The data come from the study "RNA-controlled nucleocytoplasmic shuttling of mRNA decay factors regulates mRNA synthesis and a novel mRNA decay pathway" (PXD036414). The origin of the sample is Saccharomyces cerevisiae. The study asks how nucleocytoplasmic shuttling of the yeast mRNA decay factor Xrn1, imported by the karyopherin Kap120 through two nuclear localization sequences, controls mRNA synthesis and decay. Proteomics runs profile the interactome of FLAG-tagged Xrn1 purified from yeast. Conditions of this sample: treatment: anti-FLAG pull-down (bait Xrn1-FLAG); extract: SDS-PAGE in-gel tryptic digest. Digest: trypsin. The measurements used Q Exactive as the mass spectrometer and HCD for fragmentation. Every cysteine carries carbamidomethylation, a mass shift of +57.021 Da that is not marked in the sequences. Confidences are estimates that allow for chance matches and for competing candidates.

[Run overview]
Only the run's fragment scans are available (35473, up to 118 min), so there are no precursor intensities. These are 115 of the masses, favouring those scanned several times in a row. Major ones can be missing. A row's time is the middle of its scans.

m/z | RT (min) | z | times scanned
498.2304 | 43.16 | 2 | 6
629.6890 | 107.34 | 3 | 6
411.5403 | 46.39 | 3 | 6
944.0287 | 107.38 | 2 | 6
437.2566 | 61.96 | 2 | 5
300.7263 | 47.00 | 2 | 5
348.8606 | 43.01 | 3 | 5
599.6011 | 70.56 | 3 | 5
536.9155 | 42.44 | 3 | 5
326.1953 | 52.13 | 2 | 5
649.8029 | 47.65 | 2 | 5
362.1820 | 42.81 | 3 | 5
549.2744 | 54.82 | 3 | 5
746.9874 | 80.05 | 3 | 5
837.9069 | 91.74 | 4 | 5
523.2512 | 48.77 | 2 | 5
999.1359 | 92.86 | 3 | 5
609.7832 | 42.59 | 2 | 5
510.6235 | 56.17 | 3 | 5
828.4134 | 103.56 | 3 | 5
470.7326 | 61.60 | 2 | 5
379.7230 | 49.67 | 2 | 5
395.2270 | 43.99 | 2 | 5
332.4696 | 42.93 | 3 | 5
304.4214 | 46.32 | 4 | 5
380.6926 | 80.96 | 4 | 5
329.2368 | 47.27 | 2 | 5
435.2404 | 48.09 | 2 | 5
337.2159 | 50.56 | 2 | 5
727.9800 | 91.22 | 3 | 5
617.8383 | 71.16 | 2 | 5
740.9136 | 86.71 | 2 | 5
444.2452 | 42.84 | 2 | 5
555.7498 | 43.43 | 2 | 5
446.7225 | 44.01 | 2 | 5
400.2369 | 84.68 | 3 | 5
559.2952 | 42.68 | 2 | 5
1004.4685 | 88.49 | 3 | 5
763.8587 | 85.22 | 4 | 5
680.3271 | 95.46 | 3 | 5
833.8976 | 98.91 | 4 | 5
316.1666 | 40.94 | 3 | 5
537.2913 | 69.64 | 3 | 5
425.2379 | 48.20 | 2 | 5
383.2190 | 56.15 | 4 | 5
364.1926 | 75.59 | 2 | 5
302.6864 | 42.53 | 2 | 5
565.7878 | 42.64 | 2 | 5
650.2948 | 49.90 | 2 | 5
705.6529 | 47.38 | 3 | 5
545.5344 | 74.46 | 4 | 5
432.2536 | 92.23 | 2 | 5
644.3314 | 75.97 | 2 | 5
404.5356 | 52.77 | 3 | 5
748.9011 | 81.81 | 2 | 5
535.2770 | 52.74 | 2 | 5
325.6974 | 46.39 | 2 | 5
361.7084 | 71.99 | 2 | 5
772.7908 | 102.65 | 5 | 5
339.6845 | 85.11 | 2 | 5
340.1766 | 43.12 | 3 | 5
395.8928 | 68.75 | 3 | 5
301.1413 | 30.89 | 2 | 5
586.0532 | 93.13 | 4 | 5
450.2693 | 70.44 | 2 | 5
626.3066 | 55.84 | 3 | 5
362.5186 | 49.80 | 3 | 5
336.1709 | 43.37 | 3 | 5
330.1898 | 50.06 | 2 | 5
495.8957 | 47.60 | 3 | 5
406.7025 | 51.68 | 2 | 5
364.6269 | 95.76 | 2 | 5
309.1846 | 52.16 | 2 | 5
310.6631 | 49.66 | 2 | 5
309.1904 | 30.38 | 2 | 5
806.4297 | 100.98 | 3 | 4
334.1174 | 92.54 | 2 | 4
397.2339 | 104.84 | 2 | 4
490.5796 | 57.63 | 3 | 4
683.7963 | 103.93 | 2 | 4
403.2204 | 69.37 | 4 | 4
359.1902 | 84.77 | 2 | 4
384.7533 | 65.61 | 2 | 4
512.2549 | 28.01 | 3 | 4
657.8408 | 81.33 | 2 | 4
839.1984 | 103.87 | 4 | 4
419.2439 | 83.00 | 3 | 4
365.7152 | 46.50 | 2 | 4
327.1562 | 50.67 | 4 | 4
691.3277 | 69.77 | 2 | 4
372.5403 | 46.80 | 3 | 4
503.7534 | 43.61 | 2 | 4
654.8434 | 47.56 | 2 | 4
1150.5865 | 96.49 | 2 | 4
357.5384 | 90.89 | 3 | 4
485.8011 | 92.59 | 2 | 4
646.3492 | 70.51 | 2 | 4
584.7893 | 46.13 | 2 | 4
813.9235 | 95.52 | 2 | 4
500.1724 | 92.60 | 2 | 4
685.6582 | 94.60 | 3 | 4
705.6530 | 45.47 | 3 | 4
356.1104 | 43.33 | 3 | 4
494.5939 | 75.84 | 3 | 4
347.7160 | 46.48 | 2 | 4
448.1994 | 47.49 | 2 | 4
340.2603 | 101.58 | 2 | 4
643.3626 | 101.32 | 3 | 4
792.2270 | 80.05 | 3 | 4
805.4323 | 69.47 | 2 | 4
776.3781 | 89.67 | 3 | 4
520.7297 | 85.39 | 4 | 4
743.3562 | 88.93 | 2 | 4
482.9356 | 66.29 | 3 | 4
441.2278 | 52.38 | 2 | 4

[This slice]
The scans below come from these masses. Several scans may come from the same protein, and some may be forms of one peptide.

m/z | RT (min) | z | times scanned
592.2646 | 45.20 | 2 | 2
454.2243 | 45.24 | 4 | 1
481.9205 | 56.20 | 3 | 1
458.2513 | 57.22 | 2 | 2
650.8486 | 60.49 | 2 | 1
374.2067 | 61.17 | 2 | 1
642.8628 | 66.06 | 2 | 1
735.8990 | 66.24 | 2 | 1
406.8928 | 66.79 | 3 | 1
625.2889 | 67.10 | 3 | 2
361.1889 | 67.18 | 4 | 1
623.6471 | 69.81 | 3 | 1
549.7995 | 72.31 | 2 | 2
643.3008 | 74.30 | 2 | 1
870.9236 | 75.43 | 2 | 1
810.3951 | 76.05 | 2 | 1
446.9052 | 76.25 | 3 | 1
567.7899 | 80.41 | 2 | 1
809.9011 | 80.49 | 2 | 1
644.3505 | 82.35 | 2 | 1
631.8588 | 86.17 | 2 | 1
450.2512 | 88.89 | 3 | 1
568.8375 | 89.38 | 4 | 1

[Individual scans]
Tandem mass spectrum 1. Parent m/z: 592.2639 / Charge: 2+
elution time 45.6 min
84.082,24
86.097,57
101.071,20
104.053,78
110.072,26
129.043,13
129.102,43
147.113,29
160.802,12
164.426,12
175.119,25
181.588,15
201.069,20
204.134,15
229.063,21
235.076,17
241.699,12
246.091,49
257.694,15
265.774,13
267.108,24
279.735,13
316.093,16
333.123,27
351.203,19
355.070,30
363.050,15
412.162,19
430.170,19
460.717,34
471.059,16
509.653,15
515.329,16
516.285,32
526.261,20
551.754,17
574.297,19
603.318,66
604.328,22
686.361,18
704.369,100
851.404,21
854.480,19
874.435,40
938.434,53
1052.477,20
Proposed sequence: MNSM[Oxidation]TSGANVR
P(correct): 0.99
Interpreted peaks:
  175.119 y1
  516.285 y5
  603.318 y6
  704.369 y7
  851.404 y8
  938.434 y9
  1052.477 y10
  246.091 b2
  333.123 b3
  686.361 y7-H2O
  874.435 y9-CH4SO
  460.717 y9-H2O^2+
  229.063 b2-NH3
  316.093 b3-NH3
  235.076 internal SM[Oxidation]
  104.053 immonium M

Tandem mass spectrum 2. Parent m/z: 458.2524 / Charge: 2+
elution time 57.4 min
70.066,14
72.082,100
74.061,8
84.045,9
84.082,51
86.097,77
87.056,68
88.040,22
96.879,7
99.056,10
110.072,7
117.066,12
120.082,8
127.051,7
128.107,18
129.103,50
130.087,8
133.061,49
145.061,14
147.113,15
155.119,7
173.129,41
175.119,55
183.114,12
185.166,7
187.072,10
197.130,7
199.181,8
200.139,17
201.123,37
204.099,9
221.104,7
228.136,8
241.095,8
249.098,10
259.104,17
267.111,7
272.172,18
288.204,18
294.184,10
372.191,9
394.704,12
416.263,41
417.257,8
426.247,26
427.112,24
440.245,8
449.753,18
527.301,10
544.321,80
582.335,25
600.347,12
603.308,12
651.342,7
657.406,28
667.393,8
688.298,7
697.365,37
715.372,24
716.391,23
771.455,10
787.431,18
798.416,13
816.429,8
Proposed sequence: GSNLQQIR
P(correct): 0.99
Interpreted peaks:
  175.119 y1
  288.204 y2
  416.263 y3
  544.321 y4
  657.406 y5
  771.455 y6
  145.061 b2
  259.104 b3
  372.191 b4
  127.051 b2-H2O
  241.095 b3-H2O
  117.066 a2
  84.045 immonium Q-NH3
  86.097 immonium L/I
  87.056 immonium N

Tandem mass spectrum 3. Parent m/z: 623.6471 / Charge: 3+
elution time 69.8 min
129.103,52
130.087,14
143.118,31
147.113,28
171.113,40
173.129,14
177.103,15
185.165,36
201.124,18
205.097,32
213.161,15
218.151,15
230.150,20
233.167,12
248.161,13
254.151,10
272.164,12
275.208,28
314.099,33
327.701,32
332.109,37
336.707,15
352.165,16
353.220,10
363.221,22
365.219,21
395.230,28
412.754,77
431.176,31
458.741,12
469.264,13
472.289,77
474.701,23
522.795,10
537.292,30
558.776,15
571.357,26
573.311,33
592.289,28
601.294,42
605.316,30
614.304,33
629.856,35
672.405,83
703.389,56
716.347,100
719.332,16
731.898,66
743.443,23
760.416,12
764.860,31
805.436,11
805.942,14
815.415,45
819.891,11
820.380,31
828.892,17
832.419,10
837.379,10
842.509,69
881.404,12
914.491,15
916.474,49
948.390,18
Proposed sequence: VLQFSQENYGYQHKK
P(correct): 0.99
Interpreted peaks:
  147.113 y1
  275.208 y2
  760.416 y6
  764.860 y12^2+
  828.892 y13^2+
  213.161 b2
  703.389 b6
  832.419 b7
  129.103 y1-H2O
  130.087 y1-NH3
  819.891 y13-H2O^2+
  820.380 y13-NH3^2+
  185.165 a2

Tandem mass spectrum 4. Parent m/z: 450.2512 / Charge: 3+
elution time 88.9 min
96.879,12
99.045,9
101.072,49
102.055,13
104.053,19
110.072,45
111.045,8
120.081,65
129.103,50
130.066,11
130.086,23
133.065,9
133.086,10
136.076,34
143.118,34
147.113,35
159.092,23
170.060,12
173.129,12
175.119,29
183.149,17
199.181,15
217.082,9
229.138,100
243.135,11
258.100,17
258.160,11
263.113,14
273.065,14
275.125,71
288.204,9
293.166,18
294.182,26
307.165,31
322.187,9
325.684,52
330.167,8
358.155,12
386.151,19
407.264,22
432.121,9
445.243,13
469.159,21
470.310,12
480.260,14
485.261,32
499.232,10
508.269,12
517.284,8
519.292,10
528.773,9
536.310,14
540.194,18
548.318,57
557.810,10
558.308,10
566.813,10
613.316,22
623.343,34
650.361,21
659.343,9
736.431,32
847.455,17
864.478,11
Proposed sequence: HHPLQLSELFK
P(correct): 0.99
Interpreted peaks:
  147.113 y1
  294.182 y2
  407.264 y3
  536.310 y4
  623.343 y5
  736.431 y6
  864.478 y7
  275.125 b2
  485.261 b4
  243.135 b4^2+
  613.316 b5
  307.165 b5^2+
  129.103 y1-H2O
  130.086 y1-NH3
  847.455 y7-NH3
  330.167 internal LSE
  101.072 immonium Q
  102.055 immonium E
  110.072 immonium H
  120.081 immonium F

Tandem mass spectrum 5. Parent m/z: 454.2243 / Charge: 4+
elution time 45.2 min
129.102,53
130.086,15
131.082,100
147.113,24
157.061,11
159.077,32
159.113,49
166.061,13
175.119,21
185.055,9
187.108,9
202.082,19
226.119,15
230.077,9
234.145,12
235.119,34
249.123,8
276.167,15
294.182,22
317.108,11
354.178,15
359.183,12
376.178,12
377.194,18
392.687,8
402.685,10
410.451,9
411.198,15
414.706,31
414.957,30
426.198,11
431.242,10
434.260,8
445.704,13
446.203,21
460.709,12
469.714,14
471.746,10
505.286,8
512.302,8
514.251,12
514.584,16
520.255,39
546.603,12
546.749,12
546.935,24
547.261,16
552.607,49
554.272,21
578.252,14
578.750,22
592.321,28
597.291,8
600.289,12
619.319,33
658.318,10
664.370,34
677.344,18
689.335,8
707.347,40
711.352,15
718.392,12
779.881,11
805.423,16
Proposed sequence: SAPHEVHNHSVSTHFK
P(correct): 0.99
Interpreted peaks:
  147.113 y1
  294.182 y2
  431.242 y3
  619.319 y5
  718.392 y6
  805.423 y7
  471.746 y8^2+
  597.291 y10^2+
  711.352 y12^2+
  779.881 y13^2+
  520.255 y13^3+
  552.607 y14^3+
  414.706 y14^4+
  159.077 b2
  129.102 y1-H2O
  130.086 y1-NH3
  131.082 a2
  411.198 internal HSVS
  600.289 internal PHEVH
  414.957 y14^4+ isotope

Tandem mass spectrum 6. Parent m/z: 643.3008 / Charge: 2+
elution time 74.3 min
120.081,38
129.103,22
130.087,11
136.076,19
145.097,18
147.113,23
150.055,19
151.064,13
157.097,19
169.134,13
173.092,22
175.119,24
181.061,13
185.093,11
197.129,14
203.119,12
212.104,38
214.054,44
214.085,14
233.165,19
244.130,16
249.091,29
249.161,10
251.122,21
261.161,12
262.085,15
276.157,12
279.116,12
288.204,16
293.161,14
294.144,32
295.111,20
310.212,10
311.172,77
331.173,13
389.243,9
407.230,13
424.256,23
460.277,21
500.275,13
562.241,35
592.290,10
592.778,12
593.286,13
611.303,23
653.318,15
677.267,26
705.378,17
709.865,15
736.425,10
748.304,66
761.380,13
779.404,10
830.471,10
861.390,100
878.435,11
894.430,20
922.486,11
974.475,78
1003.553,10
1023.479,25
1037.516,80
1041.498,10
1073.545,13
Proposed sequence: no peptide assigned

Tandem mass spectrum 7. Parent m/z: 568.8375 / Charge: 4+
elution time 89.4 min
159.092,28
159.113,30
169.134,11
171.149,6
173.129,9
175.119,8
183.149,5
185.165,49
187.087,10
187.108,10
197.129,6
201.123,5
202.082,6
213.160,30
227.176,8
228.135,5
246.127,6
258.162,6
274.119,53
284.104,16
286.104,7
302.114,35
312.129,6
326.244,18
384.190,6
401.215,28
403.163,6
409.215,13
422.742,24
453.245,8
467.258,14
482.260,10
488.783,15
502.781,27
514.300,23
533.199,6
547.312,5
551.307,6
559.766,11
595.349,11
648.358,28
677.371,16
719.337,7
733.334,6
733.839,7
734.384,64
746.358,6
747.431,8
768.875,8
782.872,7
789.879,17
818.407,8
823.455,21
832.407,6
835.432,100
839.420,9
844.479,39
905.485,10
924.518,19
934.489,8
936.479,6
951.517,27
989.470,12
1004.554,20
Proposed sequence: VLLVPLSNHKDLVPVTTEVAK
P(correct): 0.90
Interpreted peaks:
  159.113 y3^2+
  547.312 y5
  648.358 y6
  747.431 y7
  844.479 y8
  422.742 y8^2+
  924.518 y17^2+
  213.160 b2
  326.244 b3
  201.123 y2-NH3
  185.165 a2
  677.371 internal PLSNHK

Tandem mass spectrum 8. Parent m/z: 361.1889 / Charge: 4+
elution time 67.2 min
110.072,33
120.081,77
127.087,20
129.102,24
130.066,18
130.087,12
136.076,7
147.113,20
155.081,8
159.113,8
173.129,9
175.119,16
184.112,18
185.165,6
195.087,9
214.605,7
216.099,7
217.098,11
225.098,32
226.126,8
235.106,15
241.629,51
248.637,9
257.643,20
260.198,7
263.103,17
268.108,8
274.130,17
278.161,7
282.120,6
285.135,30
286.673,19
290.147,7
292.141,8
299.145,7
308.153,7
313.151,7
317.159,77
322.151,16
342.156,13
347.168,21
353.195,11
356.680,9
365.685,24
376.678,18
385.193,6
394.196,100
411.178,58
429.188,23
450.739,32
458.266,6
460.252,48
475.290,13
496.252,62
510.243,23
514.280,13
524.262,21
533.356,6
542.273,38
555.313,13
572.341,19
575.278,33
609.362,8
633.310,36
Proposed sequence: FHGSLIGPHGTYR
P(correct): 0.99
Interpreted peaks:
  175.119 y1
  496.252 y4
  633.310 y5
  317.159 y5^2+
  365.685 y6^2+
  394.196 y7^2+
  450.739 y8^2+
  285.135 b2
  342.156 b3
  429.188 b4
  542.273 b5
  308.153 y5-H2O^2+
  385.193 y7-H2O^2+
  411.178 b4-H2O
  524.262 b5-H2O
  514.280 a5
  127.087 internal GP-CO
  155.081 internal GP
  195.087 internal HG
  282.120 internal HGS
  292.141 internal GPH
  110.072 immonium H
  120.081 immonium F
  136.076 immonium Y

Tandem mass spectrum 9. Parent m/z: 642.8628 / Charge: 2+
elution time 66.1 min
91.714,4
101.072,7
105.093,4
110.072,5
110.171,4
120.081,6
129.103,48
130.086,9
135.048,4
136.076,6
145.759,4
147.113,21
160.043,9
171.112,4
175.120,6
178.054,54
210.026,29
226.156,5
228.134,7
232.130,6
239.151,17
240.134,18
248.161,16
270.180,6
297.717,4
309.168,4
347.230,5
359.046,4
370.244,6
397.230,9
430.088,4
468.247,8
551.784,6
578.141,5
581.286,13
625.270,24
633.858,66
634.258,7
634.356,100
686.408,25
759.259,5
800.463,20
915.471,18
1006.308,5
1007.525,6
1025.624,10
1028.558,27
Proposed sequence: QKLDNPIEVTK
P(correct): 0.99
Interpreted peaks:
  147.113 y1
  248.161 y2
  347.230 y3
  686.408 y6
  800.463 y7
  915.471 y8
  1028.558 y9
  370.244 b3
  129.103 y1-H2O
  130.086 y1-NH3
  239.151 b2-H2O
  240.134 b2-NH3
  468.247 b4-NH3
  101.072 a1
  633.858 prec-H2O^2+
  634.356 prec-NH3^2+

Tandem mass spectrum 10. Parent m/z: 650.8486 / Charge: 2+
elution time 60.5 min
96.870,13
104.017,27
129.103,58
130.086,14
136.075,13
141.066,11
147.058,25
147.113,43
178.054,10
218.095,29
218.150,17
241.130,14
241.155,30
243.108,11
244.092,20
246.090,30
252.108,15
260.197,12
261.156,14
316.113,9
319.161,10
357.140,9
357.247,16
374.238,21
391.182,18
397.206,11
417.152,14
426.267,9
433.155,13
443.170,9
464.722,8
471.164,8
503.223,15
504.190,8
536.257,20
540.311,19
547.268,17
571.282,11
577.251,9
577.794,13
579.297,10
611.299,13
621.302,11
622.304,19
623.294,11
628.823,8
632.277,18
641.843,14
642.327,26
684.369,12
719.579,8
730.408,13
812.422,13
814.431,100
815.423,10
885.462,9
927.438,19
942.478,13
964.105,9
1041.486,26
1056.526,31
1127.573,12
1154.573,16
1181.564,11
Proposed sequence: TRSPELQDNLK
P(correct): 0.99
Interpreted peaks:
  147.113 y1
  260.197 y2
  374.238 y3
  730.408 y6
  571.282 b5
  684.369 b6
  812.422 b7
  927.438 b8
  1041.486 b9
  1154.573 b10
  577.794 b10^2+
  129.103 y1-H2O
  130.086 y1-NH3
  241.130 b2-NH3
  641.843 prec-H2O^2+
  642.327 prec-NH3^2+

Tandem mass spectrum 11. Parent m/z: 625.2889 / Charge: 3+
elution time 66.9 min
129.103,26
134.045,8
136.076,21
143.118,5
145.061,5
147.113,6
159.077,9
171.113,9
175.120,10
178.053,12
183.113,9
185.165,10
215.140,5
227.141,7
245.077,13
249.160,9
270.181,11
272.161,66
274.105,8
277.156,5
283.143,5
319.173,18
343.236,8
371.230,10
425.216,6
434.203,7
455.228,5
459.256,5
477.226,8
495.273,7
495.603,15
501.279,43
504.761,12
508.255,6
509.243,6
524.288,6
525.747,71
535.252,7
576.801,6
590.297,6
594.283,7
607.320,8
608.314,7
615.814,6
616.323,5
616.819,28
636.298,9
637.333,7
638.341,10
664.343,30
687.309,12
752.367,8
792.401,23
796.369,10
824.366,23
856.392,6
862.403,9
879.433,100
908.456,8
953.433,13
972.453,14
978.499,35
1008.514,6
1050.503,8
Proposed sequence: SGEYHLHPPGYTTN[Deamidated]GSR
P(correct): 0.99
Interpreted peaks:
  175.120 y1
  319.173 y3
  434.203 y4
  535.252 y5
  636.298 y6
  856.392 y8
  953.433 y9
  477.226 y9^2+
  1050.503 y10
  525.747 y10^2+
  594.283 y11^2+
  145.061 b2
  274.105 b3
  687.309 b6
  824.366 b7
  136.076 immonium Y

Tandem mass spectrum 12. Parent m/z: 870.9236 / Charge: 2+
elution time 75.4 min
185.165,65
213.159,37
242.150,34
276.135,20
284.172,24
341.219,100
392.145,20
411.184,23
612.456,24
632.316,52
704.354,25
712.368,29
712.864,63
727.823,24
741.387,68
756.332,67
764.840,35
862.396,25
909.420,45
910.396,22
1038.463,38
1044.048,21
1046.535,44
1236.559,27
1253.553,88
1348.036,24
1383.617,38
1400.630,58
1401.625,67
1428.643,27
Relative to scan 3, the neutral mass is about 128.09 Da lighter. The peaks in common include scan 3's b2. Moved by the same mass, divided by the ion's charge: that scan's y6 to 632.316 (y5 here), y13^2+ to 764.840 (y12^2+ here).
Proposed sequence: VLQFSQENYGYQHK
P(correct): 0.99
Interpreted peaks:
  284.172 y2
  632.316 y5
  909.420 y7
  1038.463 y8
  1253.553 y10
  1400.630 y11
  764.840 y12^2+
  213.159 b2
  341.219 b3
  756.332 y12-NH3^2+
  185.165 a2
  242.150 internal LQ
  276.135 internal QF
  1401.625 y11 isotope

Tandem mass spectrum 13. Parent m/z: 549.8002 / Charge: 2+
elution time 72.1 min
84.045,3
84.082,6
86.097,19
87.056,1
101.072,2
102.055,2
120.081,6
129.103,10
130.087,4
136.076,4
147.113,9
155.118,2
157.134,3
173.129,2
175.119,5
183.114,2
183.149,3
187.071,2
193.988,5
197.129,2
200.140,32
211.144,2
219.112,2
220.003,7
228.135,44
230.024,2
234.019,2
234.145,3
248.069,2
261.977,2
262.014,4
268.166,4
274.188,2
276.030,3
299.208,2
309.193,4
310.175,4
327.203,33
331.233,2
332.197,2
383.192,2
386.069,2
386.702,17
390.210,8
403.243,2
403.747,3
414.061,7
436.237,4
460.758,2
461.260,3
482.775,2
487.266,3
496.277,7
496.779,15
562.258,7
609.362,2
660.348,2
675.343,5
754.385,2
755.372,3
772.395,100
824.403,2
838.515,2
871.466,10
Proposed sequence: NLVPLGDSQR
P(correct): 0.99
Interpreted peaks:
  175.119 y1
  390.210 y3
  562.258 y5
  675.343 y6
  772.395 y7
  386.702 y7^2+
  871.466 y8
  436.237 y8^2+
  228.135 b2
  327.203 b3
  754.385 y7-H2O
  755.372 y7-NH3
  309.193 b3-H2O
  310.175 b3-NH3
  87.056 a1
  200.140 a2
  299.208 a3
  183.149 internal PL-CO
  197.129 internal VP
  211.144 internal PL
  268.166 internal PLG
  383.192 internal PLGD
  84.045 immonium Q-NH3
  86.097 immonium L/I
  101.072 immonium Q

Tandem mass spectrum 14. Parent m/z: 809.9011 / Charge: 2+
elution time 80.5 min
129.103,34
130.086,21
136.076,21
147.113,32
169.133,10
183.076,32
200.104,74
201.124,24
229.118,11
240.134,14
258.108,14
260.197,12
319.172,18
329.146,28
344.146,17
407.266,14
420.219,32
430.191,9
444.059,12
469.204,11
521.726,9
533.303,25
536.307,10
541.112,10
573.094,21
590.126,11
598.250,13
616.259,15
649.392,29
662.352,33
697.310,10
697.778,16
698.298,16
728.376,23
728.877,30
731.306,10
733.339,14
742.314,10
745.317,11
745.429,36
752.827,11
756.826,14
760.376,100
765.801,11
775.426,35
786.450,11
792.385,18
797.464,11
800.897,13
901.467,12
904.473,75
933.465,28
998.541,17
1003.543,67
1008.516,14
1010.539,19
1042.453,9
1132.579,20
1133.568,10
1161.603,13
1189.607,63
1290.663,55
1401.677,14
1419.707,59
Proposed sequence: AQETGEVELEITGSR
P(correct): 0.99
Interpreted peaks:
  319.172 y3
  420.219 y4
  533.303 y5
  662.352 y6
  775.426 y7
  904.473 y8
  1003.543 y9
  1132.579 y10
  1189.607 y11
  1290.663 y12
  1419.707 y13
  200.104 b2
  329.146 b3
  430.191 b4
  616.259 b6
  1401.677 y13-H2O
  183.076 b2-NH3
  469.204 b5-H2O
  598.250 b6-H2O
  697.310 b7-H2O
  698.298 b7-NH3
  800.897 prec-H2O^2+
  201.124 internal EV-CO
  229.118 internal EV
  258.108 internal QE

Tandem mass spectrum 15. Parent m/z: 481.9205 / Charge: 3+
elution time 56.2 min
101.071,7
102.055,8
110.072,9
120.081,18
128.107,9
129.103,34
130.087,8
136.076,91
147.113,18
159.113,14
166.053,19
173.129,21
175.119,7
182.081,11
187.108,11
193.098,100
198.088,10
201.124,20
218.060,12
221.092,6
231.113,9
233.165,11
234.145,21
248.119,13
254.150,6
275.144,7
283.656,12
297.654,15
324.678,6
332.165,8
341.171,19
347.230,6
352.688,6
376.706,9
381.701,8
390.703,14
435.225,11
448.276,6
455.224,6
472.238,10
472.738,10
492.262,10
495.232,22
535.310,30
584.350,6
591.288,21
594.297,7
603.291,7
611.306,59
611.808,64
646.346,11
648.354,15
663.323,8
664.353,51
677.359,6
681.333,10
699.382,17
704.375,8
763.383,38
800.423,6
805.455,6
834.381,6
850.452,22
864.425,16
Proposed sequence: KNHDVSVESTLSK
P(correct): 0.99
Interpreted peaks:
  147.113 y1
  234.145 y2
  347.230 y3
  448.276 y4
  535.310 y5
  664.353 y6
  850.452 y8
  495.232 b4
  248.119 b4^2+
  594.297 b5
  297.654 b5^2+
  681.333 b6
  341.171 b6^2+
  390.703 b7^2+
  455.224 b8^2+
  129.103 y1-H2O
  130.087 y1-NH3
  646.346 y6-H2O
  663.323 b6-H2O
  332.165 b6-H2O^2+
  381.701 b7-H2O^2+
  102.055 immonium E
  110.072 immonium H

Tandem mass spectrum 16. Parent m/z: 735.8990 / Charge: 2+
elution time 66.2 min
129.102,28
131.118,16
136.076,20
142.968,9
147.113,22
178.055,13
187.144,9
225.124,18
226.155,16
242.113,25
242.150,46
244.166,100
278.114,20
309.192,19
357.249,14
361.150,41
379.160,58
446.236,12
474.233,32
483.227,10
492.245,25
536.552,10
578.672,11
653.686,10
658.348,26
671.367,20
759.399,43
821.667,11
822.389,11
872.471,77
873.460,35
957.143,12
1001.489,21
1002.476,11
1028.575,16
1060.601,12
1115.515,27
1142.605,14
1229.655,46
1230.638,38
Proposed sequence: LQSNGVLTGPAANTK
P(correct): 0.99
Interpreted peaks:
  147.113 y1
  658.348 y7
  759.399 y8
  872.471 y9
  1028.575 y11
  1142.605 y12
  1229.655 y13
  242.150 b2
  129.102 y1-H2O
  225.124 b2-NH3
  483.227 b5-NH3

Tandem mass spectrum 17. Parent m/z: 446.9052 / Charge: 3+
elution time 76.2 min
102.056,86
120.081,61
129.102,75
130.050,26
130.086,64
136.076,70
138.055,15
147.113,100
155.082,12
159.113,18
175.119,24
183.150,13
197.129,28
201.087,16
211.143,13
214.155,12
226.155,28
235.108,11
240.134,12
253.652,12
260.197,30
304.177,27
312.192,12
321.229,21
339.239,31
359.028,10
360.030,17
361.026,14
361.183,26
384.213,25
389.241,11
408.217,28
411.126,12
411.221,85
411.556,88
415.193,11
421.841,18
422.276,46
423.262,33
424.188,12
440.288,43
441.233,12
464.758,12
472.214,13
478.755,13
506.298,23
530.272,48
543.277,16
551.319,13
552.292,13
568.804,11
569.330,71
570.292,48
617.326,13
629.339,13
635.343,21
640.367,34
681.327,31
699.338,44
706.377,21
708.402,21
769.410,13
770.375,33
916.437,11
Proposed sequence: KPLTEAEM[Oxidation]YLK
P(correct): 0.99
Interpreted peaks:
  147.113 y1
  260.197 y2
  423.262 y3
  570.292 y4
  699.338 y5
  770.375 y6
  226.155 b2
  339.239 b3
  440.288 b4
  569.330 b5
  640.367 b6
  769.410 b7
  916.437 b8
  129.102 y1-H2O
  130.086 y1-NH3
  506.298 y4-CH4SO
  635.343 y5-CH4SO
  681.327 y5-H2O
  706.377 y6-CH4SO
  321.229 b3-H2O
  422.276 b4-H2O
  551.319 b5-H2O
  441.233 prec-NH3^3+
  183.150 internal PL-CO
  201.087 internal EA
  211.143 internal PL
  312.192 internal PLT
  424.188 internal M[Oxidation]YL
  102.056 immonium E
  136.076 immonium Y

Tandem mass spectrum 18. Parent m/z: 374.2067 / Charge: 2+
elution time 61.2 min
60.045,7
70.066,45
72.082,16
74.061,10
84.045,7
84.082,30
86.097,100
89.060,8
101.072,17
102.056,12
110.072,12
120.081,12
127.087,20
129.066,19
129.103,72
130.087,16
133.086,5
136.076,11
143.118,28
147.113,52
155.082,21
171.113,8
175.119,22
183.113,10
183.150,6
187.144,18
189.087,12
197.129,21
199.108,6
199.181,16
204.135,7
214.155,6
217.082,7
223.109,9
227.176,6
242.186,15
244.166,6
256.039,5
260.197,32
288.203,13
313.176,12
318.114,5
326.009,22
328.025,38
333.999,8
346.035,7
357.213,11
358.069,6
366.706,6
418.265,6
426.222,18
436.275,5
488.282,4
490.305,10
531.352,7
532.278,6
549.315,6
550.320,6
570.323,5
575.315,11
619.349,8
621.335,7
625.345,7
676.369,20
Proposed sequence: AGEMVLK
P(correct): 0.99
Interpreted peaks:
  147.113 y1
  260.197 y2
  490.305 y4
  619.349 y5
  676.369 y6
  129.066 b2
  129.103 y1-H2O
  130.087 y1-NH3
  242.186 y2-H2O
  101.072 a2
  318.114 internal GEM
  72.082 immonium V
  84.045 immonium E-H2O
  84.082 immonium K-NH3
  86.097 immonium L/I
  102.056 immonium E

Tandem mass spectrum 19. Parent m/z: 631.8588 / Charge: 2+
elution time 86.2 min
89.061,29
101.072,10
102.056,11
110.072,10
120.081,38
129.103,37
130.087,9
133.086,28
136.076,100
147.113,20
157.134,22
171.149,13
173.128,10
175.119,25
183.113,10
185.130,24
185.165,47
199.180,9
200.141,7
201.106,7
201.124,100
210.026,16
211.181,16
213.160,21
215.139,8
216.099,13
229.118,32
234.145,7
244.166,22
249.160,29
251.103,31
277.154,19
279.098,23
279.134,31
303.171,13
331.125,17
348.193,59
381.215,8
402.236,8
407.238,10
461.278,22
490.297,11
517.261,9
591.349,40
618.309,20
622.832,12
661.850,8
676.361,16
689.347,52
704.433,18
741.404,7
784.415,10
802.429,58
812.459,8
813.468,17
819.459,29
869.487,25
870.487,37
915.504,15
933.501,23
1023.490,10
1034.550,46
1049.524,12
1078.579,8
Proposed sequence: ALYLIATN[Deamidated]GTPK
P(correct): 0.90
Interpreted peaks:
  147.113 y1
  244.166 y2
  402.236 y4
  517.261 y5
  618.309 y6
  689.347 y7
  802.429 y8
  915.504 y9
  1078.579 y10
  185.130 b2
  348.193 b3
  461.278 b4
  129.103 y1-H2O
  130.087 y1-NH3
  784.415 y8-H2O
  157.134 a2
  136.076 immonium Y

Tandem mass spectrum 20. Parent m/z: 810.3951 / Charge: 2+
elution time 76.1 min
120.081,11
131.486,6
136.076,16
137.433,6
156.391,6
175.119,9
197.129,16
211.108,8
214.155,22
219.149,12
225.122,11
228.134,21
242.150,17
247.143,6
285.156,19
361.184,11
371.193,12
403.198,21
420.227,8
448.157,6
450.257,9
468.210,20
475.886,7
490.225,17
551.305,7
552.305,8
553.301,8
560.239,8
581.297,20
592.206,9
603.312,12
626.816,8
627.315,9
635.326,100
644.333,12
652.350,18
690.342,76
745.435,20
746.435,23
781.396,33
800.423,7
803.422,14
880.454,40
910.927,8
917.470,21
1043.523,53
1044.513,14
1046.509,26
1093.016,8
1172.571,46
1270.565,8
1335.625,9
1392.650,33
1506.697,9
Proposed sequence: INGYEYVETTTTTK
P(correct): 0.99
Interpreted peaks:
  450.257 y4
  551.305 y5
  652.350 y6
  781.396 y7
  880.454 y8
  1043.523 y9
  1172.571 y10
  1335.625 y11
  1392.650 y12
  1506.697 y13
  228.134 b2
  285.156 b3
  635.326 y6-NH3
  211.108 b2-NH3
  560.239 b5-NH3
  136.076 immonium Y

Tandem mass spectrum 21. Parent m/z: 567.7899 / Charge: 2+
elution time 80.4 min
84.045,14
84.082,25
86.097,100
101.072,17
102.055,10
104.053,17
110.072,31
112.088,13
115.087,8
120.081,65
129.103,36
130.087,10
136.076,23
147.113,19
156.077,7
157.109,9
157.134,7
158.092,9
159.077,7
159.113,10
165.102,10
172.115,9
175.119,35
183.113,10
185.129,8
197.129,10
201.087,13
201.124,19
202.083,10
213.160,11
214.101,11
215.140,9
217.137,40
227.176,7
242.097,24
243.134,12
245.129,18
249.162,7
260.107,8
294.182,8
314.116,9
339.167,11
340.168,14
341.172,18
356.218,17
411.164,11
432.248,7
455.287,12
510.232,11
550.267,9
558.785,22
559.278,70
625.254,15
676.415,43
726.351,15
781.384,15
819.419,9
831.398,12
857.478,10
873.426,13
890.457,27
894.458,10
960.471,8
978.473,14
Proposed sequence: RFTSSFFSR
P(correct): 0.99
Interpreted peaks:
  175.119 y1
  831.398 y7
  978.473 y8
  726.351 b6
  873.426 b7
  960.471 b8
  157.109 y1-H2O
  158.092 y1-NH3
  245.129 y2-NH3
  558.785 prec-H2O^2+
  559.278 prec-NH3^2+
  112.088 immonium R-NH3
  120.081 immonium F

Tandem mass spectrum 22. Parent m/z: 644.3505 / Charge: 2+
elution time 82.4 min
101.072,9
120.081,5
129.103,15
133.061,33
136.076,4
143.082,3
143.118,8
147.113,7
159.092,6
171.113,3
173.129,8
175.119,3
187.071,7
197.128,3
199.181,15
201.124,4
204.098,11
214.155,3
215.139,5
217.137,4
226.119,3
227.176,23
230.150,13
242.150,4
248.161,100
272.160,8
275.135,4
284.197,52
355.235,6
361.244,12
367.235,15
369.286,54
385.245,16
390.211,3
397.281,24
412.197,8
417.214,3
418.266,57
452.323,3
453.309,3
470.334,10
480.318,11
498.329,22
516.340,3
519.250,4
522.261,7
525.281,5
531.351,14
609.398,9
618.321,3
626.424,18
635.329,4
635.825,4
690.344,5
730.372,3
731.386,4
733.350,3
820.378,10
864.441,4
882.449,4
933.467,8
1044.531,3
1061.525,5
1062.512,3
Proposed sequence: LLQLSDVESQR
P(correct): 0.90
Interpreted peaks:
  175.119 y1
  390.211 y3
  519.250 y4
  618.321 y5
  733.350 y6
  820.378 y7
  933.467 y8
  1061.525 y9
  227.176 b2
  355.235 b3
  522.261 y9-H2O^2+
  199.181 a2
  101.072 immonium Q

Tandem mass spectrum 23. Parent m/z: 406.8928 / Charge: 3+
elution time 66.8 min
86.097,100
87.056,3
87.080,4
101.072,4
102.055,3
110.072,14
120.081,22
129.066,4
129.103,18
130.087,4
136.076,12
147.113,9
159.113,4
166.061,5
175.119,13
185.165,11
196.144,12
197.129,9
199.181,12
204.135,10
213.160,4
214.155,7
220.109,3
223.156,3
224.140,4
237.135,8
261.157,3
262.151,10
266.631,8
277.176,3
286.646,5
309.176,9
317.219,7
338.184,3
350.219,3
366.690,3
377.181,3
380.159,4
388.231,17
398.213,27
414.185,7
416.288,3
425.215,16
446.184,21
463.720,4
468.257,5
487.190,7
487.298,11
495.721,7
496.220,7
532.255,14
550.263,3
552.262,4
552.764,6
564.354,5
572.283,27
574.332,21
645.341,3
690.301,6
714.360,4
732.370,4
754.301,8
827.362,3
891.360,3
Proposed sequence: LRM[Oxidation]DLSVNVR
P(correct): 0.99
Interpreted peaks:
  175.119 y1
  388.231 y3
  487.298 y4
  574.332 y5
  532.255 b4
  266.631 b4^2+
  645.341 b5
  732.370 b6
  366.690 b6^2+
  468.257 b4-CH4SO
  714.360 b6-H2O
  86.097 immonium L/I
  87.056 immonium N

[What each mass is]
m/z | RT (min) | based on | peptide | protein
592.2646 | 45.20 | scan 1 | MNSM[Oxidation]TSGANVR | MSC3
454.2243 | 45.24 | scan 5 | SAPHEVHNHSVSTHFK | MSC3
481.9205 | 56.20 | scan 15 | KNHDVSVESTLSK | SCP160
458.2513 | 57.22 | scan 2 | GSNLQQIR | SCP160
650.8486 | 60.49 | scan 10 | TRSPELQDNLK | MSC3
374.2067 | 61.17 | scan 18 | AGEMVLK | SCP160
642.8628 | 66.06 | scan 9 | QKLDNPIEVTK | GRS1
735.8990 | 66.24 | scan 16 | LQSNGVLTGPAANTK | RSC9
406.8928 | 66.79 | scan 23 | LRM[Oxidation]DLSVNVR | SCP160
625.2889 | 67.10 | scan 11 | SGEYHLHPPGYTTN[Deamidated]GSR | MSC3
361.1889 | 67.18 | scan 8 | FHGSLIGPHGTYR | SCP160
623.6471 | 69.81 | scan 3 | VLQFSQENYGYQHKK | MSC3
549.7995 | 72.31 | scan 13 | NLVPLGDSQR | MSC3
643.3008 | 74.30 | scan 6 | unlabelled | -
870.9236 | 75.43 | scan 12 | VLQFSQENYGYQHK | MSC3
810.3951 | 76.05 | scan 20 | INGYEYVETTTTTK | MSC3
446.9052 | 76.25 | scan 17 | KPLTEAEM[Oxidation]YLK | MSC3
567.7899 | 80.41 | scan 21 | RFTSSFFSR | MSC3
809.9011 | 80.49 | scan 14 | AQETGEVELEITGSR | SCP160
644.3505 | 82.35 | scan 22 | LLQLSDVESQR | SHE4
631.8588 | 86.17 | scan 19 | ALYLIATN[Deamidated]GTPK | CLA4 (or a close relative)
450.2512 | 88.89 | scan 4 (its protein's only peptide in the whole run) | HHPLQLSELFK | RQC1 (rests on one peptide)
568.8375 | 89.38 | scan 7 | VLLVPLSNHKDLVPVTTEVAK | GRS1

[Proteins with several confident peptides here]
- Scans 1, 3, 5, 10, 11, 12, 13, 17, 20 and 21: 10 peptides of Meiotic sister-chromatid recombination protein 3 (MSC3, Q05812). These scans cover residues 108-135, 181-204, 337-347, 410-418, 422-437, 553-567 and 646-656 of its 728 residues.
- Scans 2, 8, 14, 15, 18 and 23: 6 peptides of Protein SCP160 (SCP160, P06105). These scans cover residues 137-149, 654-661, 723-735, 827-841, 1034-1043 and 1212-1218 of its 1222 residues.
- Scans 7 and 9: 2 peptides of Glycine--tRNA ligase 1, mitochondrial (GRS1, P38088). These scans cover residues 437-447 and 571-591 of its 690 residues.